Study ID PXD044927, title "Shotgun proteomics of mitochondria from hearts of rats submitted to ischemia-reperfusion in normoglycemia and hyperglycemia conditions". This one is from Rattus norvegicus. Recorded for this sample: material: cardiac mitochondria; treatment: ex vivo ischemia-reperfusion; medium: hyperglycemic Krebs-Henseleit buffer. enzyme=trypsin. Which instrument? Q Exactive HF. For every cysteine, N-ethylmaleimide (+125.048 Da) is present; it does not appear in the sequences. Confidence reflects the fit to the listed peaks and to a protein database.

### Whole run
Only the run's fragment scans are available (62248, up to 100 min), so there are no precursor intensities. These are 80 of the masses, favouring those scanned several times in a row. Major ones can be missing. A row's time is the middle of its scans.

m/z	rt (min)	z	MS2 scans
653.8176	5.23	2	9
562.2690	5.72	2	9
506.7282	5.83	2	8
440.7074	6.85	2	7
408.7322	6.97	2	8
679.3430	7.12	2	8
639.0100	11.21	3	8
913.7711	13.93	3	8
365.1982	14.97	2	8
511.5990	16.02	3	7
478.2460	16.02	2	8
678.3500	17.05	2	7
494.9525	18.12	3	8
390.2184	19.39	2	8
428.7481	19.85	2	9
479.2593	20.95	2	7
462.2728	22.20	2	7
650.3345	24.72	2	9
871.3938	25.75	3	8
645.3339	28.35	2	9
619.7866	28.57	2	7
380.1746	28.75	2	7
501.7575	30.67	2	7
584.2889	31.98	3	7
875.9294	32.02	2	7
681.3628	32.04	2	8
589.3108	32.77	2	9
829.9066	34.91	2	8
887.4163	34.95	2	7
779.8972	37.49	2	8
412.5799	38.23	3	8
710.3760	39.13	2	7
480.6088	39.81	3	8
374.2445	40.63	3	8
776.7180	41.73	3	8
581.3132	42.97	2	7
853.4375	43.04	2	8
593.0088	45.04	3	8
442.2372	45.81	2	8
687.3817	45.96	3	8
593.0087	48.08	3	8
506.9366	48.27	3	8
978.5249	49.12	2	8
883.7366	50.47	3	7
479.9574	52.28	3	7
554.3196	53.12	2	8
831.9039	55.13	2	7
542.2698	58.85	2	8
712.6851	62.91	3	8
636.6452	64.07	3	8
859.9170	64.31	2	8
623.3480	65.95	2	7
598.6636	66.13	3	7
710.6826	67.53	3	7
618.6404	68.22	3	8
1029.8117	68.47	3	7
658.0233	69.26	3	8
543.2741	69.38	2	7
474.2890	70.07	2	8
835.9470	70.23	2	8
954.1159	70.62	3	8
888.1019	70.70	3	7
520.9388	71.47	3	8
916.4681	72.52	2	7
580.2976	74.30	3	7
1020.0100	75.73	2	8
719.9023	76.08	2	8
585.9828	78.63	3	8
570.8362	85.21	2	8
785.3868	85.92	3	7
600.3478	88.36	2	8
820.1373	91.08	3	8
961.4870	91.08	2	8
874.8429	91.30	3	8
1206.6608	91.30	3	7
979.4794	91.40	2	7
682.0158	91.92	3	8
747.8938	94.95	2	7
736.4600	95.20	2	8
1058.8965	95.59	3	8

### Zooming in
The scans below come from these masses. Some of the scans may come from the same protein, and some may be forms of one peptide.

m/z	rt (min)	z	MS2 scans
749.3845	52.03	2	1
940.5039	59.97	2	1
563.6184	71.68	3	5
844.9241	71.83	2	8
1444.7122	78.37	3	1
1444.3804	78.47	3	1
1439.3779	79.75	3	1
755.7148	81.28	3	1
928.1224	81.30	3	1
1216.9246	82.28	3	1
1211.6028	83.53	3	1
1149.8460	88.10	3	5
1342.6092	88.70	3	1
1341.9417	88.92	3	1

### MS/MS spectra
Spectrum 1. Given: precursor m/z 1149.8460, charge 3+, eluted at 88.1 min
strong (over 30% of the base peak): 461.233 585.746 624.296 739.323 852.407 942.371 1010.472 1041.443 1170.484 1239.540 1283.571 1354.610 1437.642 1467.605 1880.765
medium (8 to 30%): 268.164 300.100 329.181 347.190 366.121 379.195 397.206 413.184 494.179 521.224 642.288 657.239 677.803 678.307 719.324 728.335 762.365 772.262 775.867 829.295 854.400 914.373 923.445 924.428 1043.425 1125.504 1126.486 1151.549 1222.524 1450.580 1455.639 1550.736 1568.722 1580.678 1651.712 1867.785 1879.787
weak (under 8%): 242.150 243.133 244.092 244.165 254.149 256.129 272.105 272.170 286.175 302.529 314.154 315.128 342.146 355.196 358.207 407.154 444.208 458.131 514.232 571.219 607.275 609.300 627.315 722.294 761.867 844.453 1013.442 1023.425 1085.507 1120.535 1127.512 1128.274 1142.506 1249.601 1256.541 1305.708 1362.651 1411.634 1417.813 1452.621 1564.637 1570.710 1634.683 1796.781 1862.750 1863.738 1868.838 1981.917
Candidate: CHQYDGLVELATICALCNDSALDYNEAK 0.99
Fragment assignments: {"internal-EL": 243.133, "internal-NE": 244.092, "internal-LAT-H2O": 268.164, "internal-CA-CO": 272.105, "internal-LAT": 286.175, "internal-CA": 300.100, "internal-IC-CO": 314.154, "internal-NEA": 315.128, "y3-H2O+": 329.181, "internal-IC": 342.146, "y3+": 347.190, "b2+": 366.121, "internal-QYD": 407.154, "internal-ICA": 413.184, "y4-NH3+": 444.208, "internal-CND": 458.131, "y4+": 461.233, "b3+": 494.179, "internal-ATIC": 514.232, "b8++": 521.224, "internal-LCND": 571.219, "b9++": 585.746, "y5-NH3+": 607.275, "y5+": 624.296, "b10++": 642.288, "b4+": 657.239, "b11++": 677.803, "b11++ isotope": 678.307, "b12-H2O++": 719.324, "y6-NH3+": 722.294, "b12++": 728.335, "y6+": 739.323, "b5+": 772.262, "b13-H2O++": 775.867, "b6+": 829.295, "y7+": 852.407, "a7+": 914.373, "y8+": 923.445, "b7+": 942.371, "y9+": 1010.472, "a8+": 1013.442, "b8-H2O+": 1023.425, "b8+": 1041.443, "y10+": 1125.504, "b9+": 1170.484, "y11-NH3+": 1222.524, "y11+": 1239.540, "b10+": 1283.571, "b11+": 1354.610, "b12-H2O+": 1437.642, "y12-NH3+": 1450.580, "b12+": 1455.639, "y12+": 1467.605, "b13-H2O+": 1550.736, "b13+": 1568.722, "y13+": 1580.678, "y14-NH3+": 1634.683, "y14+": 1651.712, "b14+": 1796.781, "y15-NH3+": 1862.750, "y15-NH3+ isotope": 1863.738, "y15+": 1879.787}

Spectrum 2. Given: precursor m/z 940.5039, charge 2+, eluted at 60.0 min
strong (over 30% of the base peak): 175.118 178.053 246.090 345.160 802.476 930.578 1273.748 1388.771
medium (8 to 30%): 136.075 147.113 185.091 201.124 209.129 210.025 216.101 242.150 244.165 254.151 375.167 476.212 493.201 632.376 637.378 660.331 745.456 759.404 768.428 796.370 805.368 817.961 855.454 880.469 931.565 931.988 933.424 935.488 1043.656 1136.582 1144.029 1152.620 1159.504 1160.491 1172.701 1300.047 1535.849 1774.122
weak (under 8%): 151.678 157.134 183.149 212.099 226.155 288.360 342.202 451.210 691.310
Candidate: MNVFDTELKGLSKIER 0.99
Fragment assignments: {"y1+": 175.118, "internal-LS": 201.124, "b2+": 246.090, "b3+": 345.160, "internal-NVFD": 476.212, "y5+": 632.376, "y11++": 637.378, "y6+": 745.456, "y13++": 768.428, "y7+": 802.476, "y14++": 817.961, "y8+": 930.578, "precursor-NH3++": 931.988, "y9+": 1043.656, "y10+": 1172.701, "y11+": 1273.748, "y12+": 1388.771, "y13+": 1535.849}

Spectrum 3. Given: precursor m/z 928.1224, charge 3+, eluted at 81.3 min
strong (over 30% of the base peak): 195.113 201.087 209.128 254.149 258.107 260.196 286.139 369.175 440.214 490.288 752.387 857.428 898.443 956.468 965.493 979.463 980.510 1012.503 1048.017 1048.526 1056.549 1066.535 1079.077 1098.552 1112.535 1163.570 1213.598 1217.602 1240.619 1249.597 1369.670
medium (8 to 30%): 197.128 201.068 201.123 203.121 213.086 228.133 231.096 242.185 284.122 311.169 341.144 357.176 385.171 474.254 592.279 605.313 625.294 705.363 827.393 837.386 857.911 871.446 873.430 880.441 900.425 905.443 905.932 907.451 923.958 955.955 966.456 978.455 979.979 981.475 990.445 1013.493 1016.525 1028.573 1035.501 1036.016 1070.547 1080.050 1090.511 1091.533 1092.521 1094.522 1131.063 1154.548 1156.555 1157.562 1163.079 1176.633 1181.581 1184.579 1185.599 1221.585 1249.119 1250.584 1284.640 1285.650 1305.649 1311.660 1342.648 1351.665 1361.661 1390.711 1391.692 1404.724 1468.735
Candidate: VGEATETALTCLVEKM[+15.9949]NVFDTELK 0.99
Fragment assignments: {"y2-H2O+": 242.185, "internal-GEA": 258.107, "y2+": 260.196, "b3+": 286.139, "b4+": 357.176, "b5-H2O+": 440.214, "y4+": 490.288, "y5+": 605.313, "y6+": 752.387, "b15-NH3++": 827.393, "b16-H2O++": 900.425, "y14++": 905.443, "y15++": 955.955, "y8+": 965.493, "b17++": 966.456, "y16-CH4SO++": 980.510, "y16++": 1012.503, "y17++": 1048.017, "y9-CH4SO+": 1048.526, "y9-H2O+": 1094.522, "y18++": 1098.552, "y9+": 1112.535, "y19-NH3++": 1154.548, "y19++": 1163.079, "y10-CH4SO+": 1176.633, "y20++": 1213.598, "y10+": 1240.619, "y21++": 1249.119, "y11-H2O+": 1351.665, "y11+": 1369.670, "y12+": 1468.735}

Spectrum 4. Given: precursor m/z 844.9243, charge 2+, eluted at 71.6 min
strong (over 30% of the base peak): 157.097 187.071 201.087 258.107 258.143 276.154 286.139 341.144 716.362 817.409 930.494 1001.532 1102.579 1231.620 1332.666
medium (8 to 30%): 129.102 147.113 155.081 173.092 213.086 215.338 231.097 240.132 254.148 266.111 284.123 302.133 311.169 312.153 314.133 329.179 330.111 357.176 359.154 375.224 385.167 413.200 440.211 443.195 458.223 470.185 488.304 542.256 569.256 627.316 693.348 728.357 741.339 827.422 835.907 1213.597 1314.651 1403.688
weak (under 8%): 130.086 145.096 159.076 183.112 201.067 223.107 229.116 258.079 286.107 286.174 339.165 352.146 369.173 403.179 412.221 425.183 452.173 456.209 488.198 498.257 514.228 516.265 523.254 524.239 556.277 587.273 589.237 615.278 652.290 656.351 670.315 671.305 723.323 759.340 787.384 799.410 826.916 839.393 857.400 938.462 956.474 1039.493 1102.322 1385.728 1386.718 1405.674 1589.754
Against scan 3, the neutral mass is about 1093.51 Da lighter. Recurring here: scan 3's b3+ and b4+. Moved by the same mass: that scan's y10+ to 147.113 (y1+ here), y11+ to 276.154 (y2+ here), y12+ to 375.224 (y3+ here).
Candidate: VGEATETALTCLVEK 0.99
Fragment assignments: {"a2+": 129.102, "y1-NH3+": 130.086, "internal-AT-CO": 145.096, "y1+": 147.113, "internal-AT-H2O": 155.081, "b2+": 157.097, "internal-GE-CO": 159.076, "internal-AT": 173.092, "internal-GE": 187.071, "internal-EA": 201.087, "internal-TE-H2O": 213.086, "internal-VE": 229.116, "internal-TE": 231.097, "internal-GEA": 258.107, "a3+": 258.143, "y2+": 276.154, "internal-EAT-H2O": 284.123, "b3+": 286.139, "internal-TAL": 286.174, "internal-EAT": 302.133, "a4+": 329.179, "internal-TC": 330.111, "b4-H2O+": 339.165, "b4+": 357.176, "internal-GEAT": 359.154, "y3+": 375.224, "internal-ATET": 403.179, "internal-LTC-H2O": 425.183, "b5-H2O+": 440.211, "internal-LTC": 443.195, "b5+": 458.223, "y4+": 488.304, "internal-ALTC": 514.228, "internal-LTCL": 556.277, "b6-H2O+": 569.256, "y12-H2O++": 693.348, "y5+": 716.362, "b8-H2O+": 741.339, "y6+": 817.409, "y7+": 930.494, "y8+": 1001.532, "y9+": 1102.579, "y10+": 1231.620, "y11+": 1332.666, "y14+": 1589.754}

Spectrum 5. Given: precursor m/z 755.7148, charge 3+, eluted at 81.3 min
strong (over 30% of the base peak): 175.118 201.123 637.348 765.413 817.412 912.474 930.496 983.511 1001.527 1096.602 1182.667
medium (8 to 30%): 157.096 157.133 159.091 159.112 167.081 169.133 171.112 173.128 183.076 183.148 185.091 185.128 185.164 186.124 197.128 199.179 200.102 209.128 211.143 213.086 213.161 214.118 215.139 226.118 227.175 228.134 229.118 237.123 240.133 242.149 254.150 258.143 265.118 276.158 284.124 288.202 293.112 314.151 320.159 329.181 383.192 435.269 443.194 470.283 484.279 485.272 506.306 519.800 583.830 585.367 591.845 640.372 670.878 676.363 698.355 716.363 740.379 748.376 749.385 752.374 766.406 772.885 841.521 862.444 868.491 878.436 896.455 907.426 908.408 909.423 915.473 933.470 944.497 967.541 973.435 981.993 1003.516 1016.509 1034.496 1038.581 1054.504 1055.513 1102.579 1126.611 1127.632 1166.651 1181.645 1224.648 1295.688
Compared with scan 4, this peptide measures about 576.29 Da heavier. Recurring here: that scan's y2+, y5+, y6+, y7+, y8+ and y9+. Shifted by that mass: that scan's b3+ to 862.444 (b8+ here), b4+ to 933.470 (b9+ here), b5+ to 1034.496 (b10+ here).
Candidate: GVYEKVGEATETALTCLVEK 0.99
Fragment assignments: {"b2+": 157.096, "y2-H2O+": 258.143, "y2+": 276.158, "b3+": 320.159, "internal-LTC": 443.194, "b6+": 676.363, "y5-H2O+": 698.355, "y5+": 716.363, "y6+": 817.412, "b8+": 862.444, "y7-H2O+": 912.474, "b9-H2O+": 915.473, "y7+": 930.496, "b9+": 933.470, "y8-H2O+": 983.511, "y8+": 1001.527, "b10-H2O+": 1016.509, "b10+": 1034.496, "y9+": 1102.579}

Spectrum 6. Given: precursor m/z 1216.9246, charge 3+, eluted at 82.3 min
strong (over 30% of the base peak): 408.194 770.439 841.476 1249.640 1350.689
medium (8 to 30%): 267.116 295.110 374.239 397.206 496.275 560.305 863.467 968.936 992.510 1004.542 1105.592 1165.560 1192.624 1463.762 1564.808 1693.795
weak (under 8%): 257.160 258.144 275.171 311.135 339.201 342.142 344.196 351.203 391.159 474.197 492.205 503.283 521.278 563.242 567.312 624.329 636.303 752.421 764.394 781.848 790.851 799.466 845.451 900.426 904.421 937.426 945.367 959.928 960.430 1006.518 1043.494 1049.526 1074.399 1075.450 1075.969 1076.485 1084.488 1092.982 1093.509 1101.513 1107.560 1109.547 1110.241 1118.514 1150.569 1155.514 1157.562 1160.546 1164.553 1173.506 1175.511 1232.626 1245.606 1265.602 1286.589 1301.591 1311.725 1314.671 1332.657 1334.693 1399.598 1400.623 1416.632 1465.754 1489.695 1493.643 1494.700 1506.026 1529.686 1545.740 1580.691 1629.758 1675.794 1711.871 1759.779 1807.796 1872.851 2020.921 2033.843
Candidate: M[+15.9949]FILDKVEGDTCSLNEFTITGSTYAPIGEVQK at M+1 0.99
Fragment assignments: {"y2-H2O+": 257.160, "y2-NH3+": 258.144, "a2+": 267.116, "y2+": 275.171, "b2+": 295.110, "internal-APIG": 339.201, "b3-CH4SO+": 344.196, "y3+": 374.239, "internal-NEF": 391.159, "internal-PIGE": 397.206, "b3+": 408.194, "internal-NEFT": 492.205, "internal-PIGEV": 496.275, "y4+": 503.283, "b4+": 521.278, "y5+": 560.305, "internal-PIGEVQ": 624.329, "b5+": 636.303, "y7-H2O+": 752.421, "b6+": 764.394, "y7+": 770.439, "b13-H2O++": 781.848, "b13++": 790.851, "b7-CH4SO+": 799.466, "y8+": 841.476, "b7-H2O+": 845.451, "b7+": 863.467, "b15++": 904.421, "b16-H2O++": 959.928, "b16-NH3++": 960.430, "b16++": 968.936, "b8+": 992.510, "y9+": 1004.542, "b9+": 1049.526, "b18-NH3++": 1084.488, "b18++": 1092.982, "y10+": 1105.592, "b10+": 1164.553, "b10+ isotope": 1165.560, "y11+": 1192.624, "y12-NH3+": 1232.626, "y12+": 1249.640, "b11+": 1265.602, "y13-H2O+": 1332.657, "y13+": 1350.689, "y14+": 1463.762, "b12+": 1493.643, "y15+": 1564.808, "b13+": 1580.691, "b14-H2O+": 1675.794, "b14+": 1693.795, "y16+": 1711.871, "b15+": 1807.796}

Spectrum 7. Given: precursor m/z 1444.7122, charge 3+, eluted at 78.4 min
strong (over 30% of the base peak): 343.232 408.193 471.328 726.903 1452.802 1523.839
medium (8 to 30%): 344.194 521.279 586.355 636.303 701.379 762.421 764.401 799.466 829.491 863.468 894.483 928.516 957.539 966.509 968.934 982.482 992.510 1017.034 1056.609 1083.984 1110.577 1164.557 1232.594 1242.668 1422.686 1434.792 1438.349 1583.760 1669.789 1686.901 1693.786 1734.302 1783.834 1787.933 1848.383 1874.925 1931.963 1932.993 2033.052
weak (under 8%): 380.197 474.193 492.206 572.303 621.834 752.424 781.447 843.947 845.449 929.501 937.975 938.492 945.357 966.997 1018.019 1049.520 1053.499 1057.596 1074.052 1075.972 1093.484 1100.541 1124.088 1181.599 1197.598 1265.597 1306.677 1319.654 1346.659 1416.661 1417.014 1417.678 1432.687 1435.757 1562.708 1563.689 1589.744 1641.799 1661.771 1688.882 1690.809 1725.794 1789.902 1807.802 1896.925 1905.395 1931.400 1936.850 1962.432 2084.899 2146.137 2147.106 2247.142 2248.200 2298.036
Candidate: M[+15.9949]FILDKVEGDTCSLNEFTITGSTYAPIGEVQKDDKPVK at M+2 0.99
Fragment assignments: {"y3+": 343.232, "b3-CH4SO+": 344.194, "a3+": 380.197, "b3+": 408.193, "y4+": 471.328, "internal-NEFT": 492.206, "b4+": 521.279, "b5-CH4SO+": 572.303, "y5+": 586.355, "y11++": 621.834, "b5+": 636.303, "y6+": 701.379, "y13++": 726.903, "y14++": 762.421, "b6+": 764.401, "b7-CH4SO+": 799.466, "y7+": 829.491, "y15++": 843.947, "b7-H2O+": 845.449, "b7+": 863.468, "y16++": 894.483, "b8-CH4SO+": 928.516, "y17-NH3++": 929.501, "y8+": 957.539, "y18++": 966.509, "b16++": 968.934, "b8+": 992.510, "y19++": 1017.034, "b9+": 1049.520, "y9+": 1056.609, "b18-H2O++": 1083.984, "y21++": 1124.088, "b10+": 1164.557, "y11+": 1242.668, "b11+": 1265.597, "y13-H2O+": 1434.792, "y13-NH3+": 1435.757, "precursor-NH3+++": 1438.349, "y13+": 1452.802, "y14+": 1523.839, "b13-H2O+": 1562.708, "b13-NH3+": 1563.689, "y28++": 1583.760, "y30++": 1669.789, "y15+": 1686.901, "b14+": 1693.786, "y31-NH3++": 1725.794, "y31++": 1734.302, "y32++": 1783.834, "y16+": 1787.933, "b15+": 1807.802, "y34-NH3++": 1896.925, "y34++": 1905.395, "b16+": 1936.850, "y19+": 2033.052, "y20+": 2146.137, "b19+": 2298.036}

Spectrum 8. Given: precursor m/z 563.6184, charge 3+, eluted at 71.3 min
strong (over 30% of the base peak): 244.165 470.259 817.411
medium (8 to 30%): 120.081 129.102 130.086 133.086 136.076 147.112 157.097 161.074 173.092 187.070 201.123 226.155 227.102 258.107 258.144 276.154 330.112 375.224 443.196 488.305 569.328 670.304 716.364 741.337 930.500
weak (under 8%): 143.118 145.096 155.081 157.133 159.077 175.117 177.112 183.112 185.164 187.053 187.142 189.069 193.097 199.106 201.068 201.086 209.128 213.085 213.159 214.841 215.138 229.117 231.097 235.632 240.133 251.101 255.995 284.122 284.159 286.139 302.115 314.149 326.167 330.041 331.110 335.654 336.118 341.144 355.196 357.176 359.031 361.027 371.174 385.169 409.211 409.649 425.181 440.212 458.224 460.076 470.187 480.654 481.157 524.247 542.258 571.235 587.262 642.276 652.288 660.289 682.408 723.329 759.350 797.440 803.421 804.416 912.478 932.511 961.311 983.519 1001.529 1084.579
The same neutral mass as scan 4, at another charge and at about the same time. Recurring here: scan 4's y1+, y2+, y3+, y4+, y5+, y6+, y7+ and y8+.
Candidate: VGEATETALTCLVEK 0.99
Fragment assignments: {"a2+": 129.102, "y1-NH3+": 130.086, "y1+": 147.112, "b2+": 157.097, "internal-GEA": 258.107, "a3+": 258.144, "y2+": 276.154, "b3+": 286.139, "b4+": 357.176, "y3+": 375.224, "y6++": 409.211, "internal-LTC-H2O": 425.181, "b5-H2O+": 440.212, "internal-LTC": 443.196, "b5+": 458.224, "y4+": 488.305, "b6+": 587.262, "b7-H2O+": 670.304, "y5+": 716.364, "b8-H2O+": 741.337, "b8+": 759.350, "y6+": 817.411, "y7-H2O+": 912.478, "y7+": 930.500, "y8-H2O+": 983.519, "y8+": 1001.529, "y9-H2O+": 1084.579}

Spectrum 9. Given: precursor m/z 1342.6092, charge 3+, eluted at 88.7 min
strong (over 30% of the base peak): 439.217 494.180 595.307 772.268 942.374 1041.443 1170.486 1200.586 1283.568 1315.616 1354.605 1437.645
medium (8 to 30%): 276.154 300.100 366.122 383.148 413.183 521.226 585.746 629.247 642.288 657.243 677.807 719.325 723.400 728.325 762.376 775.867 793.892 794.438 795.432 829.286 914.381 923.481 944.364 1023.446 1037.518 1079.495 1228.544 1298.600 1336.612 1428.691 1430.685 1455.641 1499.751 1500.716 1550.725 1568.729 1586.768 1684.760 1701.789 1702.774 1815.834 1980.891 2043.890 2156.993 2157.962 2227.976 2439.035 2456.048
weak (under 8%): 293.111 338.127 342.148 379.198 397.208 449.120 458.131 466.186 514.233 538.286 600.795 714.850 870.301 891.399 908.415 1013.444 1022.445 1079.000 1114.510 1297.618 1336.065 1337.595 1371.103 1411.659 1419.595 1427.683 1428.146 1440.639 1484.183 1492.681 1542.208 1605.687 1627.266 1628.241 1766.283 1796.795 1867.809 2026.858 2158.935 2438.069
Candidate: CHQYDGLVELATICALCNDSALDYNEAKGVYEK at M+2 0.99
Fragment assignments: {"y2+": 276.154, "internal-YE": 293.111, "internal-CA": 300.100, "a2+": 338.127, "internal-IC": 342.148, "b2+": 366.122, "internal-ICA": 413.183, "y3+": 439.217, "internal-CND": 458.131, "a3+": 466.186, "b3+": 494.180, "internal-ATIC": 514.233, "b8++": 521.226, "y4+": 538.286, "b9++": 585.746, "y5+": 595.307, "y10++": 600.795, "a4+": 629.247, "b10++": 642.288, "b4+": 657.243, "b11++": 677.807, "y12++": 714.850, "b12-H2O++": 719.325, "y6+": 723.400, "b12++": 728.325, "b5+": 772.268, "b13-H2O++": 775.867, "y14++": 793.892, "y7+": 794.438, "b6+": 829.286, "y16++": 908.415, "a7+": 914.381, "y8+": 923.481, "b7+": 942.374, "y17-H2O++": 1013.444, "y17++": 1022.445, "b8-H2O+": 1023.446, "y9+": 1037.518, "b8+": 1041.443, "y18++": 1079.000, "y18++ isotope": 1079.495, "y19++": 1114.510, "b9+": 1170.486, "y10+": 1200.586, "y20++": 1228.544, "b10+": 1283.568, "y11-H2O+": 1297.618, "y11-NH3+": 1298.600, "y11+": 1315.616, "b11-H2O+": 1336.612, "b11-NH3+": 1337.595, "b11+": 1354.605, "y23++": 1371.103, "y12-NH3+": 1411.659, "y24++": 1427.683, "y12+": 1428.691, "b12-H2O+": 1437.645, "b12+": 1455.641, "y13+": 1499.751, "b13-H2O+": 1550.725, "b13+": 1568.729, "y14+": 1586.768, "y15-NH3+": 1684.760, "y15+": 1701.789, "b14+": 1796.795, "y16+": 1815.834, "b15+": 1867.809, "b16+": 1980.891, "y17-NH3+": 2026.858, "y17+": 2043.890, "y18+": 2156.993, "b19+": 2438.069, "y20-NH3+": 2439.035, "y20+": 2456.048}

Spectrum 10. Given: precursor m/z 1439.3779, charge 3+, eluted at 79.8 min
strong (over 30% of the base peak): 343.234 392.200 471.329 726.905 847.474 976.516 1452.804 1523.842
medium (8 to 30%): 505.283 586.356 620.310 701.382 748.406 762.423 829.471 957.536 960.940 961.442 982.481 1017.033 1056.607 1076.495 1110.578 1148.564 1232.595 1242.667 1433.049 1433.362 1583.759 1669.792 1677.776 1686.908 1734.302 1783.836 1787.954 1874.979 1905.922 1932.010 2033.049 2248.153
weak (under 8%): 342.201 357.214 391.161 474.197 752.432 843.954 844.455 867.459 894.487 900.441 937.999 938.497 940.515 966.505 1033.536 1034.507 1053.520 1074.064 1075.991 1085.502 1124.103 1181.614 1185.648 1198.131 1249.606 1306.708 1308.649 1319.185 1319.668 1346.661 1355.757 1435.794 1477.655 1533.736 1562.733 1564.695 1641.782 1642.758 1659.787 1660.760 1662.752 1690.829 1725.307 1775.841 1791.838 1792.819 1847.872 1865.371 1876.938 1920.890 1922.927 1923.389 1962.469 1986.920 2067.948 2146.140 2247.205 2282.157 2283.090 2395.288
Candidate: MFILDKVEGDTCSLNEFTITGSTYAPIGEVQKDDKPVK at M+2 0.95
Fragment assignments: {"internal-ILD": 342.201, "y3+": 343.234, "internal-LDK": 357.214, "internal-NEF": 391.161, "b3+": 392.200, "y4+": 471.329, "b4+": 505.283, "y5+": 586.356, "b5+": 620.310, "y6+": 701.382, "y13++": 726.905, "b6+": 748.406, "y14++": 762.423, "y7+": 829.471, "y15++": 843.954, "y15++ isotope": 844.455, "b7+": 847.474, "y16++": 894.487, "y17++": 937.999, "y17++ isotope": 938.497, "y8-NH3+": 940.515, "y8+": 957.536, "b16++": 960.940, "b16++ isotope": 961.442, "y18++": 966.505, "b8+": 976.516, "y19++": 1017.033, "b9+": 1033.536, "y9+": 1056.607, "b18-H2O++": 1075.991, "b18-NH3++": 1076.495, "y21++": 1124.103, "b10+": 1148.564, "y10+": 1185.648, "b11-NH3+": 1232.595, "y11+": 1242.667, "b11+": 1249.606, "y24++": 1319.185, "y12+": 1355.757, "precursor-NH3+++": 1433.049, "y13-NH3+": 1435.794, "y13+": 1452.804, "b12+": 1477.655, "y14+": 1523.842, "b13+": 1564.695, "b14-H2O+": 1659.787, "b14-NH3+": 1660.760, "y30++": 1669.792, "b14+": 1677.776, "y15+": 1686.908, "y31-H2O++": 1725.307, "y16+": 1787.954, "b15+": 1791.838, "y17+": 1874.979, "b16+": 1920.890, "y18+": 1932.010, "y19+": 2033.049, "b17+": 2067.948, "y20+": 2146.140, "y21+": 2247.205}

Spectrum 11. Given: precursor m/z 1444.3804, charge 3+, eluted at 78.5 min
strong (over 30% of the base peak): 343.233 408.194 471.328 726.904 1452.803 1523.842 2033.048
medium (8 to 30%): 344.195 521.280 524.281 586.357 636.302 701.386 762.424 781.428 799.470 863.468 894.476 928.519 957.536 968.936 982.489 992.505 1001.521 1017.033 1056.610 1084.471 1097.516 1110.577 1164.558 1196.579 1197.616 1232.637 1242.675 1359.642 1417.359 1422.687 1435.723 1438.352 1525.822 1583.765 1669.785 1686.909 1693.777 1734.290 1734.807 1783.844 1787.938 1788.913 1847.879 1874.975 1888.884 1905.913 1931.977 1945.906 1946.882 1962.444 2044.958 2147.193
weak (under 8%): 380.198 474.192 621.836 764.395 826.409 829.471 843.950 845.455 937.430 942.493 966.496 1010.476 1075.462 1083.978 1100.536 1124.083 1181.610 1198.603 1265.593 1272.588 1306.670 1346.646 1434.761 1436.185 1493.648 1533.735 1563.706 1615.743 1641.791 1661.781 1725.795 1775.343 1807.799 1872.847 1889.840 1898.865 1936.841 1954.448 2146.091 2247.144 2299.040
Candidate: M[+15.9949]FILDKVEGDTCSLNEFTITGSTYAPIGEVQKDDKPVK at M+1 0.95
Fragment assignments: {"y3+": 343.233, "b3-CH4SO+": 344.195, "a3+": 380.198, "b3+": 408.194, "y4+": 471.328, "b4+": 521.280, "y5+": 586.357, "y11++": 621.836, "b5+": 636.302, "y6+": 701.386, "y13++": 726.904, "y14++": 762.424, "b6+": 764.395, "b7-CH4SO+": 799.470, "y7+": 829.471, "y15++": 843.950, "b7-H2O+": 845.455, "b7+": 863.468, "y16++": 894.476, "y8+": 957.536, "y18++": 966.496, "b16++": 968.936, "b8+": 992.505, "y19++": 1017.033, "y9+": 1056.610, "b18-H2O++": 1083.978, "b18-NH3++": 1084.471, "y21++": 1124.083, "b10+": 1164.558, "y22++": 1197.616, "y11+": 1242.675, "b11+": 1265.593, "precursor-NH3+++": 1438.352, "y13+": 1452.803, "b12+": 1493.648, "y14+": 1523.842, "y28++": 1583.765, "y30++": 1669.785, "y15+": 1686.909, "b14+": 1693.777, "y31-NH3++": 1725.795, "y32-NH3++": 1775.343, "y32++": 1783.844, "y16+": 1787.938, "b15+": 1807.799, "y33++": 1847.879, "y17+": 1874.975, "y18+": 1931.977, "b16+": 1936.841, "y19+": 2033.048, "y21+": 2247.144}

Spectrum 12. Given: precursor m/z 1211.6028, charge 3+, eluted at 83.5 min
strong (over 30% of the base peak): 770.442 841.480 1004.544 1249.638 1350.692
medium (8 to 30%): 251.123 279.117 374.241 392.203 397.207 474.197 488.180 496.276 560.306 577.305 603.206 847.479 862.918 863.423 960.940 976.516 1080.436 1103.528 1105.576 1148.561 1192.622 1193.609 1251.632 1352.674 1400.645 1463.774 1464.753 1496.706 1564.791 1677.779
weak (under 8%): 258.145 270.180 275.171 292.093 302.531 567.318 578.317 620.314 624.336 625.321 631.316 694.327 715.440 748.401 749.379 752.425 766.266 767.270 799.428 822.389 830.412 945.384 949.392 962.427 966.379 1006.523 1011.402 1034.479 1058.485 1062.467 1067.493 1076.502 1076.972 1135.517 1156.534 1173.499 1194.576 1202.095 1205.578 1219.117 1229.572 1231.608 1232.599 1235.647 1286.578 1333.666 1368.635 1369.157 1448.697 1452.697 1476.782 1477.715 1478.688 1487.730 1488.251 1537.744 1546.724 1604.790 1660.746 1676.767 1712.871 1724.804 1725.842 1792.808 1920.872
Candidate: MFILDKVEGDTCSLNEFTITGSTYAPIGEVQK at M+1 0.90
Fragment assignments: {"a2+": 251.123, "y2-NH3+": 258.145, "y2+": 275.171, "b2+": 279.117, "y3+": 374.241, "b3+": 392.203, "internal-PIGE": 397.207, "internal-PIGEV": 496.276, "y5+": 560.306, "b5+": 620.314, "internal-PIGEVQ": 624.336, "b11++": 625.321, "b6+": 748.401, "y7-H2O+": 752.425, "y7+": 770.442, "y8+": 841.480, "b7+": 847.479, "b16++": 960.940, "b8+": 976.516, "y9+": 1004.544, "b17++": 1034.479, "b18-NH3++": 1076.502, "y10+": 1105.576, "b10+": 1148.561, "y11+": 1192.622, "precursor-NH3+++": 1205.578, "b11-H2O+": 1231.608, "b11-NH3+": 1232.599, "y13-NH3+": 1333.666, "y13+": 1350.692, "y14+": 1463.774, "b14-NH3+": 1660.746, "b14+": 1677.779, "b16+": 1920.872}

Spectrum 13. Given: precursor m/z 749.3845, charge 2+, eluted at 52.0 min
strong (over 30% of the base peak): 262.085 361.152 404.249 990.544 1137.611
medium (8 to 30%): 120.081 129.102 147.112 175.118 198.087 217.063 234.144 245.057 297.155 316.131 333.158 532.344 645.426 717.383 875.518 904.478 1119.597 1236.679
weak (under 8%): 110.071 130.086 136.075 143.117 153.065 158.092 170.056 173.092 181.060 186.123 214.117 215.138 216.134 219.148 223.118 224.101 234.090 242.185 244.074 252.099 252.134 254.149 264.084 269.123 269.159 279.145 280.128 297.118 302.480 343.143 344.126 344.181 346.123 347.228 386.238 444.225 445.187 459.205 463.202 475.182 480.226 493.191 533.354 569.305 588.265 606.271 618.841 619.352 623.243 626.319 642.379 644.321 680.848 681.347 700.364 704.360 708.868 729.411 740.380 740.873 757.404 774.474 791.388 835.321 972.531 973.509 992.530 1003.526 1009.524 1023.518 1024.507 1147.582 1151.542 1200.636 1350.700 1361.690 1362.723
Candidate: M[+15.9949]NVFDTELKGLSK 0.99
Fragment assignments: {"F immonium": 120.081, "y1-H2O+": 129.102, "y1-NH3+": 130.086, "y1+": 147.112, "internal-KG": 186.123, "b2-CH4SO+": 198.087, "internal-NV": 214.117, "y2-H2O+": 216.134, "a2+": 234.090, "y2+": 234.144, "internal-LK": 242.185, "b2-H2O+": 244.074, "b2-NH3+": 245.057, "b2+": 262.085, "b3-CH4SO+": 297.155, "a3+": 333.158, "b3-H2O+": 343.143, "b3-NH3+": 344.126, "internal-TEL": 344.181, "internal-DTE": 346.123, "y3+": 347.228, "b3+": 361.152, "y4-H2O+": 386.238, "y4+": 404.249, "b4-CH4SO+": 444.225, "internal-DTEL": 459.205, "internal-FDTE": 493.191, "y5+": 532.344, "y10++": 569.305, "y11++": 618.841, "b5+": 623.243, "y6+": 645.426, "precursor-CH4SO++": 717.383, "precursor-H2O++": 740.380, "precursor-NH3++": 740.873, "y7+": 774.474, "b7-H2O+": 835.321, "y8+": 875.518, "y9-H2O+": 972.531, "y9-NH3+": 973.509, "y9+": 990.544, "y10-H2O+": 1119.597, "y10+": 1137.611, "b10+": 1151.542, "y11+": 1236.679}

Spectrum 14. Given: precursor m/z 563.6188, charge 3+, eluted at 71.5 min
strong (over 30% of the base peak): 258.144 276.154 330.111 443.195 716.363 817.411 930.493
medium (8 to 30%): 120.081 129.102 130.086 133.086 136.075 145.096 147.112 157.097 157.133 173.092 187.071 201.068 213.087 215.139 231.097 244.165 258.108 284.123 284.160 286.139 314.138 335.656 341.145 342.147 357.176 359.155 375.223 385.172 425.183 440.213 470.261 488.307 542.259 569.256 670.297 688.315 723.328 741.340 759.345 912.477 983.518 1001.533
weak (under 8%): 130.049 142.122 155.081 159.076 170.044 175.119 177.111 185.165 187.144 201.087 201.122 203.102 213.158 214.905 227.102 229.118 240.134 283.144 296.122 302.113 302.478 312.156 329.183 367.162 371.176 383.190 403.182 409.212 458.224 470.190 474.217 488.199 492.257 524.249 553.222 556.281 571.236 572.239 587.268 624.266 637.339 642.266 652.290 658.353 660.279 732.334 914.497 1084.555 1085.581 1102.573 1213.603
The same neutral mass as scan 4, at another charge and at about the same time. The peaks in common include scan 4's y2+, y3+, y4+, y5+, y6+, y7+, y8+ and y9+.
Candidate: VGEATETALTCLVEK 0.99
Fragment assignments: {"a2+": 129.102, "y1-NH3+": 130.086, "internal-AT-CO": 145.096, "y1+": 147.112, "internal-AT-H2O": 155.081, "b2+": 157.097, "internal-GE-CO": 159.076, "internal-AT": 173.092, "internal-LV-CO": 185.165, "internal-GE": 187.071, "internal-LT-CO": 187.144, "internal-EA": 201.087, "internal-VE-CO": 201.122, "internal-TE-CO": 203.102, "internal-TE-H2O": 213.087, "internal-LV": 213.158, "internal-LT": 215.139, "internal-VE": 229.118, "internal-TE": 231.097, "internal-GEA": 258.108, "a3+": 258.144, "y2+": 276.154, "b3+": 286.139, "a4+": 329.183, "internal-TC": 330.111, "internal-CL": 342.147, "b4+": 357.176, "internal-GEAT": 359.155, "y3+": 375.223, "internal-ATET": 403.182, "y6++": 409.212, "internal-LTC-H2O": 425.183, "b5-H2O+": 440.213, "internal-LTC": 443.195, "b5+": 458.224, "y4+": 488.307, "internal-TCLV": 542.259, "internal-LTCL": 556.281, "b6-H2O+": 569.256, "b6+": 587.268, "b7-H2O+": 670.297, "b7+": 688.315, "y5+": 716.363, "b8-H2O+": 741.340, "b8+": 759.345, "y6+": 817.411, "y7-H2O+": 912.477, "y7+": 930.493, "y8-H2O+": 983.518, "y8+": 1001.533, "y9+": 1102.573, "y10-H2O+": 1213.603}

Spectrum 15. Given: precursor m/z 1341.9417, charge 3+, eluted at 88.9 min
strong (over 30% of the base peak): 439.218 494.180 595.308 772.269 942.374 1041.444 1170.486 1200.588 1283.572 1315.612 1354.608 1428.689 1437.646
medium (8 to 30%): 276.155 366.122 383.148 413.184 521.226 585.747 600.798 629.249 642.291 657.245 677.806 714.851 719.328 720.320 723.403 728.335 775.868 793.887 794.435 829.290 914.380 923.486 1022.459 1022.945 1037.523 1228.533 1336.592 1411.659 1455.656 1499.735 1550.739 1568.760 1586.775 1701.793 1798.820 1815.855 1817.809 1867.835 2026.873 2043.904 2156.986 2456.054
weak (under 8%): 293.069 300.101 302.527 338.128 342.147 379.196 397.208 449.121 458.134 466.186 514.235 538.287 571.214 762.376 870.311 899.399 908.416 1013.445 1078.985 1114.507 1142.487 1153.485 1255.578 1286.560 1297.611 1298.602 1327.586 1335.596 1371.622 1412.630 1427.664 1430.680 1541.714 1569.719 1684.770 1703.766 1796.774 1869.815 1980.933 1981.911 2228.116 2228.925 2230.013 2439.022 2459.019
Relative to scan 1, the neutral mass is about 576.29 Da heavier. Shared peaks include that scan's b9++, b10+, b10++, b11+, b11++, b12+, b12++ and b14+. Shifted by that mass: that scan's y3+ to 923.486 (y8+ here), y4+ to 1037.523 (y9+ here), y5+ to 1200.588 (y10+ here), y6+ to 1315.612 (y11+ here), y7+ to 1428.689 (y12+ here).
Candidate: CHQYDGLVELATICALCNDSALDYNEAKGVYEK 0.99
Fragment assignments: {"y2+": 276.155, "internal-CA": 300.101, "a2+": 338.128, "internal-IC": 342.147, "b2+": 366.122, "internal-ICA": 413.184, "y3+": 439.218, "internal-CND": 458.134, "a3+": 466.186, "b3+": 494.180, "internal-ATIC": 514.235, "b8++": 521.226, "y4+": 538.287, "internal-LCND": 571.214, "b9++": 585.747, "y5+": 595.308, "y10++": 600.798, "a4+": 629.249, "b10++": 642.291, "b4+": 657.245, "b11++": 677.806, "y12++": 714.851, "b12-H2O++": 719.328, "y6+": 723.403, "b12++": 728.335, "b5+": 772.269, "b13-H2O++": 775.868, "y14++": 793.887, "y7+": 794.435, "b6+": 829.290, "y16++": 908.416, "a7+": 914.380, "y8+": 923.486, "b7+": 942.374, "y17-H2O++": 1013.445, "y17++": 1022.459, "y9+": 1037.523, "b8+": 1041.444, "y18++": 1078.985, "y19++": 1114.507, "a9+": 1142.487, "b18-NH3++": 1153.485, "b9+": 1170.486, "y10+": 1200.588, "y20++": 1228.533, "a10+": 1255.578, "b10+": 1283.572, "y11-H2O+": 1297.611, "y11-NH3+": 1298.602, "y11+": 1315.612, "y22++": 1335.596, "b11-H2O+": 1336.592, "b11+": 1354.608, "y12-NH3+": 1411.659, "b23++": 1412.630, "y24++": 1427.664, "y12+": 1428.689, "b12-H2O+": 1437.646, "b12+": 1455.656, "y13+": 1499.735, "y26++": 1541.714, "b13-H2O+": 1550.739, "y14+": 1586.775, "y15-NH3+": 1684.770, "y15+": 1701.793, "b14+": 1796.774, "y16-NH3+": 1798.820, "y16+": 1815.855, "b15+": 1867.835, "b16+": 1980.933, "y17-NH3+": 2026.873, "y17+": 2043.904, "y18+": 2156.986, "y20-NH3+": 2439.022, "y20+": 2456.054}

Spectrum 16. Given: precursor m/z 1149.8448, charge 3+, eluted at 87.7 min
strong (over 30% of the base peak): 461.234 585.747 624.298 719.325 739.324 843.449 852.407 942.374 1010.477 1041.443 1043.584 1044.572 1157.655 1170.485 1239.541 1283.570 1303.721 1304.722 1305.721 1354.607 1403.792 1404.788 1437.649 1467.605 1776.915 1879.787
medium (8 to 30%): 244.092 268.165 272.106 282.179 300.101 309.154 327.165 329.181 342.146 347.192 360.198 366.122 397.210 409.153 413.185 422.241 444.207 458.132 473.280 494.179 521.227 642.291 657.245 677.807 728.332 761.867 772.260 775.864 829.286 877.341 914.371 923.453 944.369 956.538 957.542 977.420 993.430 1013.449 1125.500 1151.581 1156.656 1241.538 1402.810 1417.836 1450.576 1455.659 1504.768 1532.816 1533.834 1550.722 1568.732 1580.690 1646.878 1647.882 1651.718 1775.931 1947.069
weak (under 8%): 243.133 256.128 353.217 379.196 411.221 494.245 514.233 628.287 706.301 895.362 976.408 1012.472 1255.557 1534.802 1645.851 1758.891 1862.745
The same precursor as scan 1 and at about the same time. Recurring here: that scan's y8+, y9+, y10+, y11+, y12+, y13+, y14+ and y15+.
Candidate: CHQYDGLVELATICALCNDSALDYNEAK 0.99
Fragment assignments: {"internal-EL": 243.133, "internal-NE": 244.092, "internal-CA-CO": 272.106, "internal-CA": 300.101, "y3-H2O+": 329.181, "internal-IC": 342.146, "y3+": 347.192, "b2+": 366.122, "internal-ICA": 413.185, "y4-NH3+": 444.207, "internal-CND": 458.132, "y4+": 461.234, "b3+": 494.179, "internal-ATIC": 514.233, "b8++": 521.227, "b9++": 585.747, "y5+": 624.298, "b10++": 642.291, "b4+": 657.245, "b11++": 677.807, "b12-H2O++": 719.325, "b12++": 728.332, "y6+": 739.324, "b13-H2O++": 775.864, "b6+": 829.286, "y7+": 852.407, "y8+": 923.453, "b7+": 942.374, "y9+": 1010.477, "a8+": 1013.449, "b8+": 1041.443, "y10+": 1125.500, "b9+": 1170.485, "y11+": 1239.541, "b10+": 1283.570, "b11+": 1354.607, "b12-H2O+": 1437.649, "y12-NH3+": 1450.576, "b12+": 1455.659, "y12+": 1467.605, "b13-H2O+": 1550.722, "b13+": 1568.732, "y13+": 1580.690, "y14+": 1651.718, "y15-NH3+": 1862.745, "y15+": 1879.787}

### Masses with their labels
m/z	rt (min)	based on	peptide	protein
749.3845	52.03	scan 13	M[+15.9949]NVFDTELKGLSK	Atp2a2
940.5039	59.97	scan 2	MNVFDTELKGLSKIER	Atp2a2
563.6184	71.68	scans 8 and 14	VGEATETALTCLVEK	Atp2a2 (or a close relative)
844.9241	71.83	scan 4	VGEATETALTCLVEK	Atp2a2 (or a close relative)
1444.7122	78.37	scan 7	M[+15.9949]FILDKVEGDTCSLNEFTITGSTYAPIGEVQKDDKPVK at M+2	Atp2a2
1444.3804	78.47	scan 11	M[+15.9949]FILDKVEGDTCSLNEFTITGSTYAPIGEVQKDDKPVK at M+1	Atp2a2
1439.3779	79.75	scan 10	MFILDKVEGDTCSLNEFTITGSTYAPIGEVQKDDKPVK at M+2	Atp2a2
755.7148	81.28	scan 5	GVYEKVGEATETALTCLVEK	Atp2a2 (or a close relative)
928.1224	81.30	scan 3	VGEATETALTCLVEKM[+15.9949]NVFDTELK	Atp2a2
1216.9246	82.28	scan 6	M[+15.9949]FILDKVEGDTCSLNEFTITGSTYAPIGEVQK at M+1	Atp2a2
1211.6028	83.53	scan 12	MFILDKVEGDTCSLNEFTITGSTYAPIGEVQK at M+1	Atp2a2
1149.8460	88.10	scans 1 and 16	CHQYDGLVELATICALCNDSALDYNEAK	Atp2a2
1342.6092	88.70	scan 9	CHQYDGLVELATICALCNDSALDYNEAKGVYEK at M+2	Atp2a2
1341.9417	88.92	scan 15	CHQYDGLVELATICALCNDSALDYNEAKGVYEK	Atp2a2

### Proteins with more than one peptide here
- Scans 1, 2, 3, 4, 5, 6, 7, 8, 9, 10, 11, 12, 13, 14, 15 and 16: 9 peptides of Sarcoplasmic/endoplasmic reticulum calcium ATPase 2 (Atp2a2, P11507). These scans cover residues 366-467 of its 1043 residues. 2 of the peptides could also come from a close relative.